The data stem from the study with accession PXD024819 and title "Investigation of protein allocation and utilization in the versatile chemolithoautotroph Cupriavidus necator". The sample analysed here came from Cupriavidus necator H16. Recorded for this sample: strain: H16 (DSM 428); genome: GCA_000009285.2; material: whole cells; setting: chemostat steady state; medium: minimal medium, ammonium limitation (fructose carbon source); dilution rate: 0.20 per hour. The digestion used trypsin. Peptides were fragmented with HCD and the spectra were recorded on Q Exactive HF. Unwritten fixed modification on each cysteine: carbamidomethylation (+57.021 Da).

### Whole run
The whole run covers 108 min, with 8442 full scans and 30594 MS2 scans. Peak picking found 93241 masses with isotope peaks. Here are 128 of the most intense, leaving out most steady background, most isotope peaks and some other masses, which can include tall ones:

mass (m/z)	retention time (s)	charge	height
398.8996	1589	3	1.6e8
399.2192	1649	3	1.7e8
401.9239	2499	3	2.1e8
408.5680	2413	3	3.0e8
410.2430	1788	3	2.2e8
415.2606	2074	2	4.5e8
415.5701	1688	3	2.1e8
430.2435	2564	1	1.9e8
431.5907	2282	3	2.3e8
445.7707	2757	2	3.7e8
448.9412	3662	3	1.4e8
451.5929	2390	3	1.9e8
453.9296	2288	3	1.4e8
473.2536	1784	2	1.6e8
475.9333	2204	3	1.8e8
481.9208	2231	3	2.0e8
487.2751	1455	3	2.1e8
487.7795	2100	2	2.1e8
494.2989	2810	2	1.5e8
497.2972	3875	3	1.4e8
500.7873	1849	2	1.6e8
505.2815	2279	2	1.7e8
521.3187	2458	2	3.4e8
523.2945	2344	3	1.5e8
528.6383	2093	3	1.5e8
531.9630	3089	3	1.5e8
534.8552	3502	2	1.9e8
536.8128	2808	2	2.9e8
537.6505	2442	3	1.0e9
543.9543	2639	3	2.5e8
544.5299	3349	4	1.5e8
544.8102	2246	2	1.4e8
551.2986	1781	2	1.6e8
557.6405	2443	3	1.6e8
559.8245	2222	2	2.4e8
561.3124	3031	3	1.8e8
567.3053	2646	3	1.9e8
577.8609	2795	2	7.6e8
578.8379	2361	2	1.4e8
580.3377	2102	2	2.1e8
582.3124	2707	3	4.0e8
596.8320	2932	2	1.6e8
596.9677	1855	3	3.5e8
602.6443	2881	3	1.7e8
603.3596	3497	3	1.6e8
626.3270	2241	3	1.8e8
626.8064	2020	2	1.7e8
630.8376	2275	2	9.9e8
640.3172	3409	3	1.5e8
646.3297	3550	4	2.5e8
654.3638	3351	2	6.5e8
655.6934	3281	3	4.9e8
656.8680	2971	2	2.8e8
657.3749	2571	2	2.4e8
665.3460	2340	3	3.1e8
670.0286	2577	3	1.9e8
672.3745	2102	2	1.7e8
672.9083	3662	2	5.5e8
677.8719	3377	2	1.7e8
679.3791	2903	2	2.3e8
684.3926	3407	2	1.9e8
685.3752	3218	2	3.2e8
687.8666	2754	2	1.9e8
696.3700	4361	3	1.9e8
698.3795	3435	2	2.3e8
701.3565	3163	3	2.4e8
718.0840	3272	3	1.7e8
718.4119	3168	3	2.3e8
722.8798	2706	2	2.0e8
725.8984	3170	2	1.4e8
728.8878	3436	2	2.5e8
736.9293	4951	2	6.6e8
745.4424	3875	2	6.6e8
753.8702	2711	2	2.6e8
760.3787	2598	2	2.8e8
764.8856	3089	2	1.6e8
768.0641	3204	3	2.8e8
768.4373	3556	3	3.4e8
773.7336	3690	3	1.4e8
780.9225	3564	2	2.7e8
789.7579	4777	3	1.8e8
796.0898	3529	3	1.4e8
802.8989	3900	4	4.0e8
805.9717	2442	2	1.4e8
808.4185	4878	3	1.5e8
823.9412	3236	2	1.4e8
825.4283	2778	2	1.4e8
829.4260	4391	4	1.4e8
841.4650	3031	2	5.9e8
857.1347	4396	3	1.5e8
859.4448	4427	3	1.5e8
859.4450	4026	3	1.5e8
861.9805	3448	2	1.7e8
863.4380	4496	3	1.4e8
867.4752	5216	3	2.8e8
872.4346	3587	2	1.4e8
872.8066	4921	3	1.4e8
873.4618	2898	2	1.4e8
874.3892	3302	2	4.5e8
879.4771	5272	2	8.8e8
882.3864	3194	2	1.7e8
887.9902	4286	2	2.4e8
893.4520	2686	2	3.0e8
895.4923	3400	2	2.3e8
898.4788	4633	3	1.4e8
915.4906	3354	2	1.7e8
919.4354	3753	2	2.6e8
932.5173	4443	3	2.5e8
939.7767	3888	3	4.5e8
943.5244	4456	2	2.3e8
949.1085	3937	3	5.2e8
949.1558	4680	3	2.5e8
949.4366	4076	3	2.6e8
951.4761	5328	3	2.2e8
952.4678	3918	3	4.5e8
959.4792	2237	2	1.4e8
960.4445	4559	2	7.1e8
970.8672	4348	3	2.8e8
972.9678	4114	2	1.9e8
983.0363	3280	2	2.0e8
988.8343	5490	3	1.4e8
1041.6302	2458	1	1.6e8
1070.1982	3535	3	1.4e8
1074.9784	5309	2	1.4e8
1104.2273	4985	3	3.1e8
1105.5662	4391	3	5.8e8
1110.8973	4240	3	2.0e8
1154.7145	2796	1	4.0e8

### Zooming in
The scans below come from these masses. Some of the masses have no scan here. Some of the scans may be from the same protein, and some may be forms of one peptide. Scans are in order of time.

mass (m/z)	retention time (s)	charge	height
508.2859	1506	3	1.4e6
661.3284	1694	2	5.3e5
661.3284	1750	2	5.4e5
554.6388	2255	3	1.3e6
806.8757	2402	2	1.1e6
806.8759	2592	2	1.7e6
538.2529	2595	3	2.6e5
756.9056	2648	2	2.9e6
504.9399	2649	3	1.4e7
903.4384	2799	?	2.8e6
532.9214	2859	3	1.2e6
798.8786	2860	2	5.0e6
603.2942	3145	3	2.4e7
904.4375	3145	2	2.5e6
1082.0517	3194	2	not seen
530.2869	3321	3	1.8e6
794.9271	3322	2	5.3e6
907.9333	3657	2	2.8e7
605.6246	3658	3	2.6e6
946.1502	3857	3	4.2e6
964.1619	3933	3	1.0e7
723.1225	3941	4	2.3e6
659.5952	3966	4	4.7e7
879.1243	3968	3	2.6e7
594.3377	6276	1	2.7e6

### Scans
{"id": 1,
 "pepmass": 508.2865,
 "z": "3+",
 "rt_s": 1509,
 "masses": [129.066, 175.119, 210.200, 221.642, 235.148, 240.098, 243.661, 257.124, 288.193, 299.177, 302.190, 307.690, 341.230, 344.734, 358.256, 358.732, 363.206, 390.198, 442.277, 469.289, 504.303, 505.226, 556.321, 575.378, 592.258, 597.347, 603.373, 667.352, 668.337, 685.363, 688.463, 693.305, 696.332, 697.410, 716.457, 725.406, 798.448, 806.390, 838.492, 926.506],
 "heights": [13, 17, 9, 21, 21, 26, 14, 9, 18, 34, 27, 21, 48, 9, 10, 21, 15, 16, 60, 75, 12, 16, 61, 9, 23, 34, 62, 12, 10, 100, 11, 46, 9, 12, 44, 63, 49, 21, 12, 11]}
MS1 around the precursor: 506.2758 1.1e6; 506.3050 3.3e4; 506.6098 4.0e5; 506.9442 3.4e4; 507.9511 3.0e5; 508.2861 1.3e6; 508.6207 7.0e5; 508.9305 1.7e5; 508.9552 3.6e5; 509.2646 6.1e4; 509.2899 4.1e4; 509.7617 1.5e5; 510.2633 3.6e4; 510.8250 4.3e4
Match: RAIQQQIENPVAR (confident)
Protein: Chaperone protein ClpB (clpB1, Q0K9H5)
Labelled peaks: 685.363 y6, 469.289 b4, 725.406 b6, 556.321 y5, 442.277 y4, 798.448 y7, 341.230 b3, 597.347 b5, 299.177 b5 2+, 235.148 b4 2+, 221.642 y4 2+, 175.119 y1, 363.206 b6 2+, 838.492 b7, 697.410 a6, 667.352 y6-H2O, 926.506 y8, 668.337 y6-NH3, 257.124 internal QQ

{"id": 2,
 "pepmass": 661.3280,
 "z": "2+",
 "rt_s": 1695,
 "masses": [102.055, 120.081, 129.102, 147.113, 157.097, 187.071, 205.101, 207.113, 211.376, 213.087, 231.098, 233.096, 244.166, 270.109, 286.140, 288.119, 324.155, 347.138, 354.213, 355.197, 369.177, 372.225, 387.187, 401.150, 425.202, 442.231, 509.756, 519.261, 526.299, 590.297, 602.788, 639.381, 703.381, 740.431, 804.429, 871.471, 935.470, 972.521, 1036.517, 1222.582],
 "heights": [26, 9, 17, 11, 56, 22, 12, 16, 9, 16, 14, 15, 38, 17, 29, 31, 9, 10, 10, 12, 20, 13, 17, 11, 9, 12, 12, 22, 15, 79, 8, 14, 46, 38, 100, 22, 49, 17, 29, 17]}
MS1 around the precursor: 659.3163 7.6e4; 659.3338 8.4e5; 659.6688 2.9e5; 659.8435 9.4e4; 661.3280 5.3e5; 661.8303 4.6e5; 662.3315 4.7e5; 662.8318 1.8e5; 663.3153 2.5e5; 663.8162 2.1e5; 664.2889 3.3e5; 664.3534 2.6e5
Match: VGETMTIAM[+15.9949]QPK (confident)
Protein: Cytochrome c1 (qcrC, Q0K6A7)
Labelled peaks: 804.429 y7, 590.297 y5, 157.097 b2, 935.470 y8, 703.381 y6, 244.166 y2, 740.431 y7-CH4SO, 288.119 internal GET, 1036.517 y9, 286.140 b3, 102.055 immonium E, 519.261 y4, 871.471 y8-CH4SO, 187.071 internal GE, 369.177 b4-H2O, 129.102 a2, 1222.582 y11, 972.521 y9-CH4SO, 387.187 b4, 270.109 internal GET-H2O, 213.087 internal ET-H2O, 233.096 internal TM, 526.299 y5-CH4SO, 231.098 internal ET, 639.381 y6-CH4SO, 372.225 y3, 509.756 y9-H2O 2+, 205.101 internal TM-CO, 355.197 y3-NH3, 147.113 y1, 347.138 internal AM[+15.9949]Q, 354.213 y3-H2O, 602.788 y11-H2O 2+

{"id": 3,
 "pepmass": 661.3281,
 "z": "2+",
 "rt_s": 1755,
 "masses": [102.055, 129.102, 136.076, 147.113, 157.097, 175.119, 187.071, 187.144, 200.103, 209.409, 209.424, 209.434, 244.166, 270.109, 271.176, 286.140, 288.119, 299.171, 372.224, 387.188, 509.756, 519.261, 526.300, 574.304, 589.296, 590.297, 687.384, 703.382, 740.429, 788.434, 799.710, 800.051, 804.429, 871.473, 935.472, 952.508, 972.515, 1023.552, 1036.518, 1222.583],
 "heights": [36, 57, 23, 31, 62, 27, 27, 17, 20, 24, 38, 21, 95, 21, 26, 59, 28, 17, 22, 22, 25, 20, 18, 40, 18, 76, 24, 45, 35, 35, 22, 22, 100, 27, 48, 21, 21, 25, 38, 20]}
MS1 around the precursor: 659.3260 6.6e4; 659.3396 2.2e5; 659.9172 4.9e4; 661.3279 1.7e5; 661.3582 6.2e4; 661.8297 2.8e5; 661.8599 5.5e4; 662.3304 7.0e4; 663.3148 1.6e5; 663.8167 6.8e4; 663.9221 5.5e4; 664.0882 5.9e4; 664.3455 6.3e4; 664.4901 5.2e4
The same precursor as scan 2. Recurring here: scan 2's y3, y4, y5, y6, y7, y8, y9 and y11.
Match: VGETMTIAM[+15.9949]QPK (confident)
Protein: Cytochrome c1 (qcrC, Q0K6A7)
Labelled peaks: 804.429 y7, 244.166 y2, 590.297 y5, 157.097 b2, 286.140 b3, 129.102 a2, 935.472 y8, 703.382 y6, 1036.518 y9, 102.055 immonium E, 740.429 y7-CH4SO, 147.113 y1, 288.119 internal GET, 871.473 y8-CH4SO, 187.071 internal GE, 509.756 y9-H2O 2+, 372.224 y3, 387.188 b4, 972.515 y9-CH4SO, 270.109 internal GET-H2O, 519.261 y4, 1222.583 y11, 526.300 y5-CH4SO

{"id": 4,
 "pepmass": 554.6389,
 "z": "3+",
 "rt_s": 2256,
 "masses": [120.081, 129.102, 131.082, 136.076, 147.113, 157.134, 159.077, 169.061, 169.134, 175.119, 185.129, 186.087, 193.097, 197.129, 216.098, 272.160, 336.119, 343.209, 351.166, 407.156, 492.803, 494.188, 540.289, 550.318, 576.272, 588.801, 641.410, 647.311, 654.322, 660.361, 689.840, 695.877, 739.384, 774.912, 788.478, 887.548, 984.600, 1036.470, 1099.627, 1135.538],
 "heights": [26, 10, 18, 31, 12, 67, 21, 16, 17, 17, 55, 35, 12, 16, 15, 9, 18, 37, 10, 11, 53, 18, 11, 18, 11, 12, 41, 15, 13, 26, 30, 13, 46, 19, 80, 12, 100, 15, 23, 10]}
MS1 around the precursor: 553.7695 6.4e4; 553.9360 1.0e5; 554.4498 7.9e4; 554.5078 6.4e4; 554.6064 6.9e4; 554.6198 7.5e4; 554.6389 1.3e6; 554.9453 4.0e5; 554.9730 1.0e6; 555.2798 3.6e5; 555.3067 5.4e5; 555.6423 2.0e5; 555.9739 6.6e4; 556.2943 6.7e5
Match: IASAGYDPVFGARPLK (confident)
Protein: Chaperone protein ClpB (clpB1, Q0K9H5)
Labelled peaks: 984.600 y9, 788.478 y7, 157.134 a2, 185.129 b2, 492.803 y9 2+, 641.410 y6, 136.076 immonium Y, 120.081 immonium F, 660.361 y12 2+, 1099.627 y10, 159.077 internal AS, 774.912 y15 2+, 550.318 y10 2+, 131.082 internal AS-CO, 336.119 internal GYD, 169.134 internal PV-CO, 197.129 internal PV, 216.098 internal SAG, 695.877 y13 2+, 147.113 y1, 887.548 y8, 407.156 internal AGYD, 129.102 y1-H2O, 272.160 b3

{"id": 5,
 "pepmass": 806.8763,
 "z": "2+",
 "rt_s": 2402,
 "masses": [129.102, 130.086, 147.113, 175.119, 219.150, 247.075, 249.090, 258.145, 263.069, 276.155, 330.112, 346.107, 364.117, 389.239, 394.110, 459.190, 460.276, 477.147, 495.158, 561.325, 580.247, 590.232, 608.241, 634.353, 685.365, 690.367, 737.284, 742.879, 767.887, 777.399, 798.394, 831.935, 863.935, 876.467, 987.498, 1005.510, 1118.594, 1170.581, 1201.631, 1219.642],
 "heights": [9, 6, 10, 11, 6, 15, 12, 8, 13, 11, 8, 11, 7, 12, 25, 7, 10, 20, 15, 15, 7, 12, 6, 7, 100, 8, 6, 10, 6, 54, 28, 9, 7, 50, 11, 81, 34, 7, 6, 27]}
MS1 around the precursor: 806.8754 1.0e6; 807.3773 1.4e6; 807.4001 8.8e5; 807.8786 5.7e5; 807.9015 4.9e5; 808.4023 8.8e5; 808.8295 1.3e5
Match: M[+15.9949]DMTLEVSETALEK (tentative) / MDM[+15.9949]TLEVSETALEK (tentative)
Protein: Chaperone protein ClpB (clpB1, Q0K9H5)
Labelled peaks (best match): 1005.510 y9, 777.399 y7, 876.467 y8, 1118.594 y10, 1219.642 y11, 394.110 b3, 477.147 b4-H2O, 495.158 b4, 561.325 y5, 247.075 internal DM, 263.069 b2, 590.232 b5-H2O, 389.239 y3, 987.498 y9-H2O, 276.155 y2, 147.113 y1, 460.276 y4, 129.102 y1-H2O, 258.145 y2-H2O, 690.367 y6, 330.112 b3-CH4SO, 580.247 a5, 608.241 b5, 737.284 b6, 1201.631 y11-H2O, 130.086 y1-NH3

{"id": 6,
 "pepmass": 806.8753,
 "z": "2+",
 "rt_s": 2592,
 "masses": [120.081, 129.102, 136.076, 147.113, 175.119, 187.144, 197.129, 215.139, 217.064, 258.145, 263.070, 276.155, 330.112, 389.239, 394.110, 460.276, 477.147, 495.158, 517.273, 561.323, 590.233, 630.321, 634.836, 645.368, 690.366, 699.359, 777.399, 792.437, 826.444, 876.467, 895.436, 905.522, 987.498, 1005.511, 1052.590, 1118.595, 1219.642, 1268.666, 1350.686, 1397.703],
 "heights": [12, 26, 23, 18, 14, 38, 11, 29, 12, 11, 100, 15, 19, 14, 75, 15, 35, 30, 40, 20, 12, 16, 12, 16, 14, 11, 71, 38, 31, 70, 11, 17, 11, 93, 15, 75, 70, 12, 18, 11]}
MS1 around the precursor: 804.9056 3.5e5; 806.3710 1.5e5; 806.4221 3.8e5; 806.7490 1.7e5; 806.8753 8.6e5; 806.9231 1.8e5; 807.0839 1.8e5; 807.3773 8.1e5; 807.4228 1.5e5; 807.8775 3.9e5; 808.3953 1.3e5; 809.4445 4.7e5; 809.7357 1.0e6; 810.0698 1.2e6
Match: M[+15.9949]DMTLEVSETALEK (confident)
Protein: Chaperone protein ClpB (clpB1, Q0K9H5)
Labelled peaks: 263.070 b2, 1005.511 y9, 394.110 b3, 1118.595 y10, 777.399 y7, 876.467 y8, 1219.642 y11, 187.144 internal TL-CO, 477.147 b4-H2O, 495.158 b4, 215.139 internal TL, 129.102 y1-H2O, 561.323 y5, 330.112 b3-CH4SO, 1350.686 y12, 147.113 y1, 276.155 y2, 460.276 y4, 690.366 y6, 389.239 y3, 590.233 b5-H2O, 258.145 y2-H2O, 987.498 y9-H2O, 197.129 internal TL-H2O

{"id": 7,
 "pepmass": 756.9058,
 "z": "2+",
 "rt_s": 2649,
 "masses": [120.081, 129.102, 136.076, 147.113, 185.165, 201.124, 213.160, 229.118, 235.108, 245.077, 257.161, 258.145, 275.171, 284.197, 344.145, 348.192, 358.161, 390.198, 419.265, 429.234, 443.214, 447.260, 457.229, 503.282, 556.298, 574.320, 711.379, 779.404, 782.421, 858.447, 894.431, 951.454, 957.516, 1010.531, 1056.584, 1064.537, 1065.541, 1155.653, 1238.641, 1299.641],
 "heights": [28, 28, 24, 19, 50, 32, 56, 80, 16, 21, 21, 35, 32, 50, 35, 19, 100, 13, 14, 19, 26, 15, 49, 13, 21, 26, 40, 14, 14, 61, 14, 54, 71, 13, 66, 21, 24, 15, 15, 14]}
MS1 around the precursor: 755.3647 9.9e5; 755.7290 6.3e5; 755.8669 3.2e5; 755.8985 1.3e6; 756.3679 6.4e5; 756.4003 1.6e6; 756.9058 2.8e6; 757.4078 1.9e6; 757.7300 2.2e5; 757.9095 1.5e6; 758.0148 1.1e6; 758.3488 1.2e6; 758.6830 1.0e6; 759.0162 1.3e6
Match: IDEVVVFHALDQK (confident)
Protein: Chaperone protein ClpB (clpB1, Q0K9H5)
Labelled peaks: 358.161 b3, 229.118 b2, 957.516 y8, 1056.584 y9, 858.447 y7, 457.229 b4, 711.379 y6, 344.145 internal DEV, 258.145 y2-NH3, 201.124 a2, 275.171 y2, 129.102 y1-H2O, 120.081 immonium F, 574.320 y5, 443.214 internal DEVV, 245.077 internal DE, 257.161 y2-H2O, 556.298 b5, 429.234 a4, 147.113 y1, 1238.641 b11, 1155.653 y10, 503.282 y4, 1010.531 b9, 390.198 y3

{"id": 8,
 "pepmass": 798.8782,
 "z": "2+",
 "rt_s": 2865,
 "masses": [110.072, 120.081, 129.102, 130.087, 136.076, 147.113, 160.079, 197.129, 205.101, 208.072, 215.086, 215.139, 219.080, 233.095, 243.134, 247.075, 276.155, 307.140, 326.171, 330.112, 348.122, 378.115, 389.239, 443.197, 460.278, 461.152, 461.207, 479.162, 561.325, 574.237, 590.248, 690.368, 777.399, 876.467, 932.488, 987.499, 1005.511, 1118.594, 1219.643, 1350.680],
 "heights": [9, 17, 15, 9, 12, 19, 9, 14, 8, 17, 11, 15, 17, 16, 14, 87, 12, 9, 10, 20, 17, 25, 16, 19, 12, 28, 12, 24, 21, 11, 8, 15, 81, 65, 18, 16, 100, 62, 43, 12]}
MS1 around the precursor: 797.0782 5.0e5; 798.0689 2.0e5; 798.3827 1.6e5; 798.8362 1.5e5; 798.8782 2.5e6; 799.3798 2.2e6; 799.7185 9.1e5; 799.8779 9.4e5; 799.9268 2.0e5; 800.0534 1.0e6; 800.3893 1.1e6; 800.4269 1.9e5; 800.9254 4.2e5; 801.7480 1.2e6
Relative to scan 6, this peptide measures about 15.99 Da lighter. Recurring here: scan 6's y5, y6, y7, y8, y9, y10, y11 and y12. Shifted by that mass: that scan's b2 to 247.075, b3 to 378.115, b4 to 479.162.
Match: MDMTLEVSETALEK (confident)
Protein: Chaperone protein ClpB (clpB1, Q0K9H5)
Labelled peaks: 1005.511 y9, 247.075 b2, 777.399 y7, 876.467 y8, 1118.594 y10, 1219.643 y11, 461.152 b4-H2O, 378.115 b3, 479.162 b4, 561.325 y5, 330.112 internal DMT-H2O, 147.113 y1, 219.080 a2, 348.122 internal DMT, 233.095 internal MT, 389.239 y3, 987.499 y9-H2O, 215.139 internal TL, 690.368 y6, 129.102 y1-H2O, 243.134 internal LE, 197.129 internal TL-H2O, 460.278 y4, 1350.680 y12, 461.207 internal DMTL, 276.155 y2, 574.237 b5-H2O, 215.086 internal MT-H2O, 130.087 y1-NH3, 205.101 internal MT-CO

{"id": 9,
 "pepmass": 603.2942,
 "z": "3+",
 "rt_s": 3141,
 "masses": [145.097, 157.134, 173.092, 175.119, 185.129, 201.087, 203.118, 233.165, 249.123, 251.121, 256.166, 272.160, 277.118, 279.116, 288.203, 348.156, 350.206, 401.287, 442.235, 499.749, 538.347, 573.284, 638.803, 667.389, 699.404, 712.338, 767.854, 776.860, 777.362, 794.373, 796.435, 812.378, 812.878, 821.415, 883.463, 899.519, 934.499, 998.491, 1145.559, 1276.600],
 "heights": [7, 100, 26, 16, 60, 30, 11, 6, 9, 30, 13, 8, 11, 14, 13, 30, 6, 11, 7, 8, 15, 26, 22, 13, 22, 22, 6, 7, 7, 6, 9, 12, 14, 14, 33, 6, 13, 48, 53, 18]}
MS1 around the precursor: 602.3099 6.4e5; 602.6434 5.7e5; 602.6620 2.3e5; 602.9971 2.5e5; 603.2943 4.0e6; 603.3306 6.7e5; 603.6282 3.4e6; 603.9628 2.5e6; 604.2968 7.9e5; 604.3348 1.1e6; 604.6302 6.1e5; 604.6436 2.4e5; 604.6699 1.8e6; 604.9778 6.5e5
Match: ALAEFMFDSEEHLIR (confident)
Protein: Chaperone protein ClpB (clpB1, Q0K9H5)
Labelled peaks: 157.134 a2, 185.129 b2, 1145.559 y9, 998.491 y8, 883.463 y7, 201.087 internal AE, 348.156 internal AEF, 251.121 internal FM-CO, 173.092 internal AE-CO, 573.284 y9 2+, 712.338 y11 2+, 638.803 y10 2+, 1276.600 y10, 175.119 y1, 538.347 y4, 279.116 internal FM, 812.878 y13 2+ iso1, 288.203 y2, 256.166 b3, 667.389 y5, 812.378 y13 2+, 277.118 internal EF, 401.287 y3, 249.123 internal EF-CO, 796.435 y6, 499.749 y8 2+, 777.362 y12 2+ iso1, 776.860 y12 2+, 442.235 y7 2+, 767.854 y12-H2O 2+

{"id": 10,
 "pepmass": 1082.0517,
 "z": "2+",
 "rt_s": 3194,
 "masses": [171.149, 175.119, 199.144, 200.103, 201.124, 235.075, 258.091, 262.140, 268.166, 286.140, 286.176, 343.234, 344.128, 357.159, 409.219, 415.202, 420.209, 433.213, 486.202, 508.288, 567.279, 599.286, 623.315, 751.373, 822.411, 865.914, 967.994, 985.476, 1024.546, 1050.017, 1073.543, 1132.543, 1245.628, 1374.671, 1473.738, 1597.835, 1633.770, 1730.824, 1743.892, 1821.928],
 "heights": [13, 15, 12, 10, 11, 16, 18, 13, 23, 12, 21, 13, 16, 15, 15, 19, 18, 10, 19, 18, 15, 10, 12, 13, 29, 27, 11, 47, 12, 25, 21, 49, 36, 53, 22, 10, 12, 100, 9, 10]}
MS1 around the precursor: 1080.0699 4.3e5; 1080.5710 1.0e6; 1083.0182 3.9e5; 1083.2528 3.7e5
Match: DIGLTDDQIRENLLFSADK (fairly confident)
Protein: Cytochrome c1 (qcrC, Q0K6A7)
Labelled peaks: 1073.543 precursor-NH3 2+, 420.209 y4, 567.279 y5, 262.140 y2, 286.140 b3, 1024.546 y18 2+, 967.994 y17 2+, 201.124 a2, 1743.892 b15

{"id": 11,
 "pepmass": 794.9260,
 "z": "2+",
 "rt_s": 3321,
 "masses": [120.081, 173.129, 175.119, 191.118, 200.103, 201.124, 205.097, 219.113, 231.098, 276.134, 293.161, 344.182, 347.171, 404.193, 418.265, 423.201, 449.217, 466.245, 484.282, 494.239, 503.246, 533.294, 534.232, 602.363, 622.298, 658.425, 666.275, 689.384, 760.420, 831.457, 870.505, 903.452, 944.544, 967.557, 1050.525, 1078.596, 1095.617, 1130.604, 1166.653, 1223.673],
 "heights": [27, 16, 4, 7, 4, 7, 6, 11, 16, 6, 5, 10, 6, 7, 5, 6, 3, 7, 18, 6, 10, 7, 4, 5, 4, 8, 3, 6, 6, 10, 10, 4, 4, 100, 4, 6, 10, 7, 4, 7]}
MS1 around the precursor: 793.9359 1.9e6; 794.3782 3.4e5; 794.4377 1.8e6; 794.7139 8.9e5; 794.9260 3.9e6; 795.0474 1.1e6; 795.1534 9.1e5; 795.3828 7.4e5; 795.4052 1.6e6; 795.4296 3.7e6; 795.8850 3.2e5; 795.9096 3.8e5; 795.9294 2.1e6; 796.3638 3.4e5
Match: AFFGAQPPDLSVIAR (confident)
Protein: Cytochrome c1 (qcrC, Q0K6A7)
Labelled peaks: 967.557 y9, 120.081 immonium F, 484.282 y9 2+, 173.129 internal LS-CO, 219.113 b2, 1095.617 y10, 870.505 y8, 658.425 y6, 201.124 internal LS, 404.193 internal FGAQ, 1223.673 y12, 466.245 a5, 191.118 a2, 276.134 internal FGA, 494.239 b5, 205.097 internal FG, 423.201 b4, 1078.596 y10-NH3, 622.298 b6, 1166.653 y11, 175.119 y1, 200.103 internal AQ

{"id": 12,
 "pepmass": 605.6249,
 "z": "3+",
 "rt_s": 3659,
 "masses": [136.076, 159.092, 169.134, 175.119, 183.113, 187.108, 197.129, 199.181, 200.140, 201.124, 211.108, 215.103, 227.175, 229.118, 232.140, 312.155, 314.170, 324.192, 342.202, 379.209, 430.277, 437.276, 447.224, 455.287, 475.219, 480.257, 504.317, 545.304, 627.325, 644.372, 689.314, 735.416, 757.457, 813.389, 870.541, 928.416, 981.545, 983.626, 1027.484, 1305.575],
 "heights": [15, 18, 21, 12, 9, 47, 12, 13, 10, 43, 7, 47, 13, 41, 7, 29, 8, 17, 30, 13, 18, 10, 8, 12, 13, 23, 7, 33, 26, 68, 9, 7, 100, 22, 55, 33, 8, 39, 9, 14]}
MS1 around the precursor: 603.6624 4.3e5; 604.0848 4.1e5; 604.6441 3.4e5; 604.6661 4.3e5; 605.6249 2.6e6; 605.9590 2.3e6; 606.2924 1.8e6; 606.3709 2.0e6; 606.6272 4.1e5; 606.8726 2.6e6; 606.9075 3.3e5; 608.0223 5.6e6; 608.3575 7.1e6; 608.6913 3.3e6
Match: DVVPVDYVDGEFTFGR (confident)
Protein: Chaperone protein ClpB (clpB1, Q0K9H5)
Labelled peaks: 215.103 b2, 187.108 a2, 928.416 y8, 312.155 internal PVD, 627.325 y5, 480.257 y4, 813.389 y7, 136.076 immonium Y, 1305.575 y11, 379.209 y3, 475.219 internal PVDY, 175.119 y1, 689.314 internal PVDYVD, 1027.484 y9, 314.170 b3, 232.140 y2
Apparently also in the isolation window: EVLLLVDALAR, charge 2, m/z 606.37; its peaks: 229.118 b2, 342.202 b3, 430.277 y4, 455.287 b4, 545.304 y5, 644.372 y6, 757.457 y7, 870.541 y8, 983.626 y9

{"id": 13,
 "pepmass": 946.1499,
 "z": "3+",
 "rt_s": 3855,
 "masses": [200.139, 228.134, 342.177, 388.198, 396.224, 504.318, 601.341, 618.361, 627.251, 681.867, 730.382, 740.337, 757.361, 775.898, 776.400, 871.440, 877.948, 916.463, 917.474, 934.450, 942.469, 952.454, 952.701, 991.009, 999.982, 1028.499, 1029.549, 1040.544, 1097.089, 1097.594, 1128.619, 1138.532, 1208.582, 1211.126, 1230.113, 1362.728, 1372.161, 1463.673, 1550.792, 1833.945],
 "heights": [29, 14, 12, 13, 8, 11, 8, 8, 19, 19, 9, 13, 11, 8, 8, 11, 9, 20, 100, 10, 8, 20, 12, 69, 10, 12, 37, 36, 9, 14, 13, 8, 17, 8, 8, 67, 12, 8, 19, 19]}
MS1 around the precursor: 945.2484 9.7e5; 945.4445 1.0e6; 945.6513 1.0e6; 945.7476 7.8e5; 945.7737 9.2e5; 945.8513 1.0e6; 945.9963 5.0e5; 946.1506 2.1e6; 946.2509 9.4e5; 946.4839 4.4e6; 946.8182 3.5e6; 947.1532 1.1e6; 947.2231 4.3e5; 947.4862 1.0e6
Match: ATGWNNLVFPSVGMPHVLWELQGQR (confident)
Protein: Cytochrome c1 (qcrC, Q0K6A7)
Labelled peaks: 917.474 y16 2+, 991.009 y17 2+, 1362.728 y11, 1029.549 y8, 1040.544 y18 2+, 200.139 internal NL-CO, 916.463 y7, 1833.945 y16, 681.867 y11 2+, 1550.792 y13, 627.251 b6-NH3, 228.134 internal NL, 1097.594 y19 2+ iso1, 1128.619 y9, 740.337 b7-NH3, 342.177 internal NNL, 757.361 b7, 730.382 y6, 1097.089 y19 2+, 776.400 y13 2+ iso1, 601.341 y5, 1211.126 y21 2+, 775.898 y13 2+, 1230.113 b22-H2O 2+

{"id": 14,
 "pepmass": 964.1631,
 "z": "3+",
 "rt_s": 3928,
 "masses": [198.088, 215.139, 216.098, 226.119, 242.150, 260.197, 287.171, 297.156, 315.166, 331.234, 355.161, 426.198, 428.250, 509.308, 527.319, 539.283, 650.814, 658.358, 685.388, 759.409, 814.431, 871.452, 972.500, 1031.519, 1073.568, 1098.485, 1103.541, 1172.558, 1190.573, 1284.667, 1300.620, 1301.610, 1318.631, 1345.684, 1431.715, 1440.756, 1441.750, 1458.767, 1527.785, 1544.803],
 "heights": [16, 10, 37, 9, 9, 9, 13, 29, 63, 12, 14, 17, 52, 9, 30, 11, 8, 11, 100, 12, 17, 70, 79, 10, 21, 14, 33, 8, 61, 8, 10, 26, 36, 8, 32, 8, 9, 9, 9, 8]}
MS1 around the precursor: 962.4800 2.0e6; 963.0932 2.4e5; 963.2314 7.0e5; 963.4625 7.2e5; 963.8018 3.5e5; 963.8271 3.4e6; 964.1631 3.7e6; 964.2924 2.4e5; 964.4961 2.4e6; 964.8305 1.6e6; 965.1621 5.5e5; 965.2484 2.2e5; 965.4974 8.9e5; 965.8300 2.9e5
Match: NTVIVMTSNLGSQIIQSMTGEPQEAIK isolated at M+1 (confident)
Protein: Chaperone protein ClpB (clpB1, Q0K9H5)
Labelled peaks: 685.388 y6, 972.500 y9, 871.452 y8, 315.166 b3, 1190.573 y11, 428.250 b4, 216.098 b2, 1318.631 y12, 1103.541 y10, 1431.715 y13, 527.319 b5, 297.156 b3-H2O, 1301.610 y12-NH3, 1073.568 b10, 426.198 internal PQEA, 814.431 y7, 198.088 b2-H2O, 355.161 internal EPQ, 287.171 a3, 331.234 y3, 759.409 b7, 658.358 b6, 539.283 internal PQEAI, 1300.620 y12-H2O, 1458.767 b14, 242.150 internal QI, 509.308 b5-H2O, 1441.750 b14-H2O iso1, 1527.785 y14-NH3, 226.119 internal PQ, 260.197 y2, 1440.756 b14-H2O, 1544.803 y14, 1172.558 y11-H2O, 650.814 y12-H2O 2+, 1345.684 b13

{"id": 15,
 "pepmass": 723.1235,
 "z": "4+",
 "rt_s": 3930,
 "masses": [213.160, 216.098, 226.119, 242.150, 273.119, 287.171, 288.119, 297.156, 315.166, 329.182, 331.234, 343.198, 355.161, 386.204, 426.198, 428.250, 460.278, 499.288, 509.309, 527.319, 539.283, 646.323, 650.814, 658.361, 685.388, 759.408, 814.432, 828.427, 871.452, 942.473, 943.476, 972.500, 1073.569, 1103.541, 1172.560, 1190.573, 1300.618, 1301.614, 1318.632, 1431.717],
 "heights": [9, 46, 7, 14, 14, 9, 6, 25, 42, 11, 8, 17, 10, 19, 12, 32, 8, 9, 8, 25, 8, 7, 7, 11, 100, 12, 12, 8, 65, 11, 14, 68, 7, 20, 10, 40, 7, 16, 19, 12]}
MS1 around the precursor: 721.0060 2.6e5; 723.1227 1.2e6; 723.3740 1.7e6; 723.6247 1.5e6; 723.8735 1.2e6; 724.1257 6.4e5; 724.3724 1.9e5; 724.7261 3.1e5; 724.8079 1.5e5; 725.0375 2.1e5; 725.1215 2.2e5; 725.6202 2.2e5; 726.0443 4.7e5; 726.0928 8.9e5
Match: NTVIVMTSNLGSQIIQSMTGEPQEAIK (confident)
Protein: Chaperone protein ClpB (clpB1, Q0K9H5)
Labelled peaks: 685.388 y6, 972.500 y9, 871.452 y8, 216.098 b2, 315.166 b3, 1190.573 y11, 428.250 b4, 527.319 b5, 297.156 b3-H2O, 1103.541 y10, 1318.632 y12, 386.204 internal LGSQ, 343.198 y6 2+, 1301.614 y12-NH3, 242.150 internal QI, 273.119 internal GSQ, 759.408 b7, 426.198 internal PQEA, 1431.717 y13, 814.432 y7, 658.361 b6, 329.182 internal SQI, 942.473 b9-H2O, 1172.560 y11-H2O, 355.161 internal EPQ, 287.171 a3, 213.160 internal VI, 331.234 y3, 828.427 b8-H2O, 509.309 b5-H2O, 539.283 internal PQEAI, 460.278 y4, 1300.618 y12-H2O, 650.814 y12-H2O 2+, 226.119 internal PQ, 1073.569 b10, 288.119 internal TGE

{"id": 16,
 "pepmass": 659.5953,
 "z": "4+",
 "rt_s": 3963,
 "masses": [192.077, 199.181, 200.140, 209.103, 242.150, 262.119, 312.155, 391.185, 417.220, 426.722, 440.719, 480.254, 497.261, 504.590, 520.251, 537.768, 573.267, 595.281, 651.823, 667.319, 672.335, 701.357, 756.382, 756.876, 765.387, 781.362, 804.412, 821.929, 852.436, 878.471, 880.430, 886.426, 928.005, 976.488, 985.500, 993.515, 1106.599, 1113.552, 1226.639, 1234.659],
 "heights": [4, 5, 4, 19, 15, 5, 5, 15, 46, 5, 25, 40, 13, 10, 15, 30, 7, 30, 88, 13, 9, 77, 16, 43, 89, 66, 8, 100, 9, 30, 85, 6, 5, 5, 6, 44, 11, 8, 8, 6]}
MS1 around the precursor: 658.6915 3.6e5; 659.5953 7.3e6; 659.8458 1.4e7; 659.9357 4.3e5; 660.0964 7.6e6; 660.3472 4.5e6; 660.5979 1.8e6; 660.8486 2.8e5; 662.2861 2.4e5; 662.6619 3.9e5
Match: AHPDVFNVLLQVLDDGRLTDGQGR (confident)
Protein: Chaperone protein ClpB (clpB1, Q0K9H5)
Labelled peaks: 821.929 y15 2+, 765.387 y14 2+, 651.823 y12 2+, 880.430 b8, 701.357 y13 2+, 781.362 b7, 417.220 y4, 993.515 b9, 756.876 y14-NH3 2+, 480.254 y9 2+, 537.768 y10 2+, 878.471 y16 2+, 595.281 y11 2+, 440.719 b8 2+, 209.103 b2, 756.382 y14-H2O 2+, 520.251 b5, 391.185 b7 2+, 242.150 internal LQ, 497.261 b9 2+, 667.319 b6, 1106.599 b10, 672.335 internal PDVFNV, 852.436 a8, 573.267 internal PDVFN, 1234.659 b11, 262.119 internal FN, 312.155 internal PDV, 928.005 y17 2+, 976.488 b9-NH3

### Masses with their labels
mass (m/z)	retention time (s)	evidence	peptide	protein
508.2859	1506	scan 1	RAIQQQIENPVAR	clpB1
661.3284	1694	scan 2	VGETMTIAM[+15.9949]QPK	qcrC
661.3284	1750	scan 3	VGETMTIAM[+15.9949]QPK	qcrC
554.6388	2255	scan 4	IASAGYDPVFGARPLK	clpB1
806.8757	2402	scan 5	M[+15.9949]DMTLEVSETALEK (site uncertain)	clpB1
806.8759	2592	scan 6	M[+15.9949]DMTLEVSETALEK	clpB1
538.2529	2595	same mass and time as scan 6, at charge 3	M[+15.9949]DMTLEVSETALEK	clpB1
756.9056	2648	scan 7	IDEVVVFHALDQK	clpB1
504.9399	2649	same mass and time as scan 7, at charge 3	IDEVVVFHALDQK	clpB1
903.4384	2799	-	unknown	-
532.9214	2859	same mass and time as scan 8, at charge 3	MDMTLEVSETALEK	clpB1
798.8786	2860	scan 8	MDMTLEVSETALEK	clpB1
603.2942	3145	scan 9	ALAEFMFDSEEHLIR	clpB1
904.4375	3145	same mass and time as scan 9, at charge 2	ALAEFMFDSEEHLIR	clpB1
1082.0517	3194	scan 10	DIGLTDDQIRENLLFSADK	qcrC
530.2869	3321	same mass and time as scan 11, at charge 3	AFFGAQPPDLSVIAR	qcrC
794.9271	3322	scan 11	AFFGAQPPDLSVIAR	qcrC
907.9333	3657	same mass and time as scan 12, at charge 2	DVVPVDYVDGEFTFGR	clpB1
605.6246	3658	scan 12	DVVPVDYVDGEFTFGR	clpB1
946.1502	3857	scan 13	ATGWNNLVFPSVGMPHVLWELQGQR	qcrC
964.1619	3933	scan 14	NTVIVMTSNLGSQIIQSMTGEPQEAIK isolated at M+1	clpB1
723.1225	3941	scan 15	NTVIVMTSNLGSQIIQSMTGEPQEAIK	clpB1
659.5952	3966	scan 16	AHPDVFNVLLQVLDDGRLTDGQGR	clpB1
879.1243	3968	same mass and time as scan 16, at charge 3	AHPDVFNVLLQVLDDGRLTDGQGR	clpB1
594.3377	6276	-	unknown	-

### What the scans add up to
- Scans 1, 4, 5, 6, 7, 8, 9, 12, 14, 15 and 16: 8 peptides of Chaperone protein ClpB (clpB1, Q0K9H5). These scans cover residues 620-634, 685-708, 714-740, 759-771, 791-833 and 844-859 of its 862 residues.
- Scans 2, 3, 10, 11 and 13: 4 peptides of Cytochrome c1 (qcrC, Q0K6A7). These scans cover residues 69-99, 103-117 and 138-162 of its 247 residues.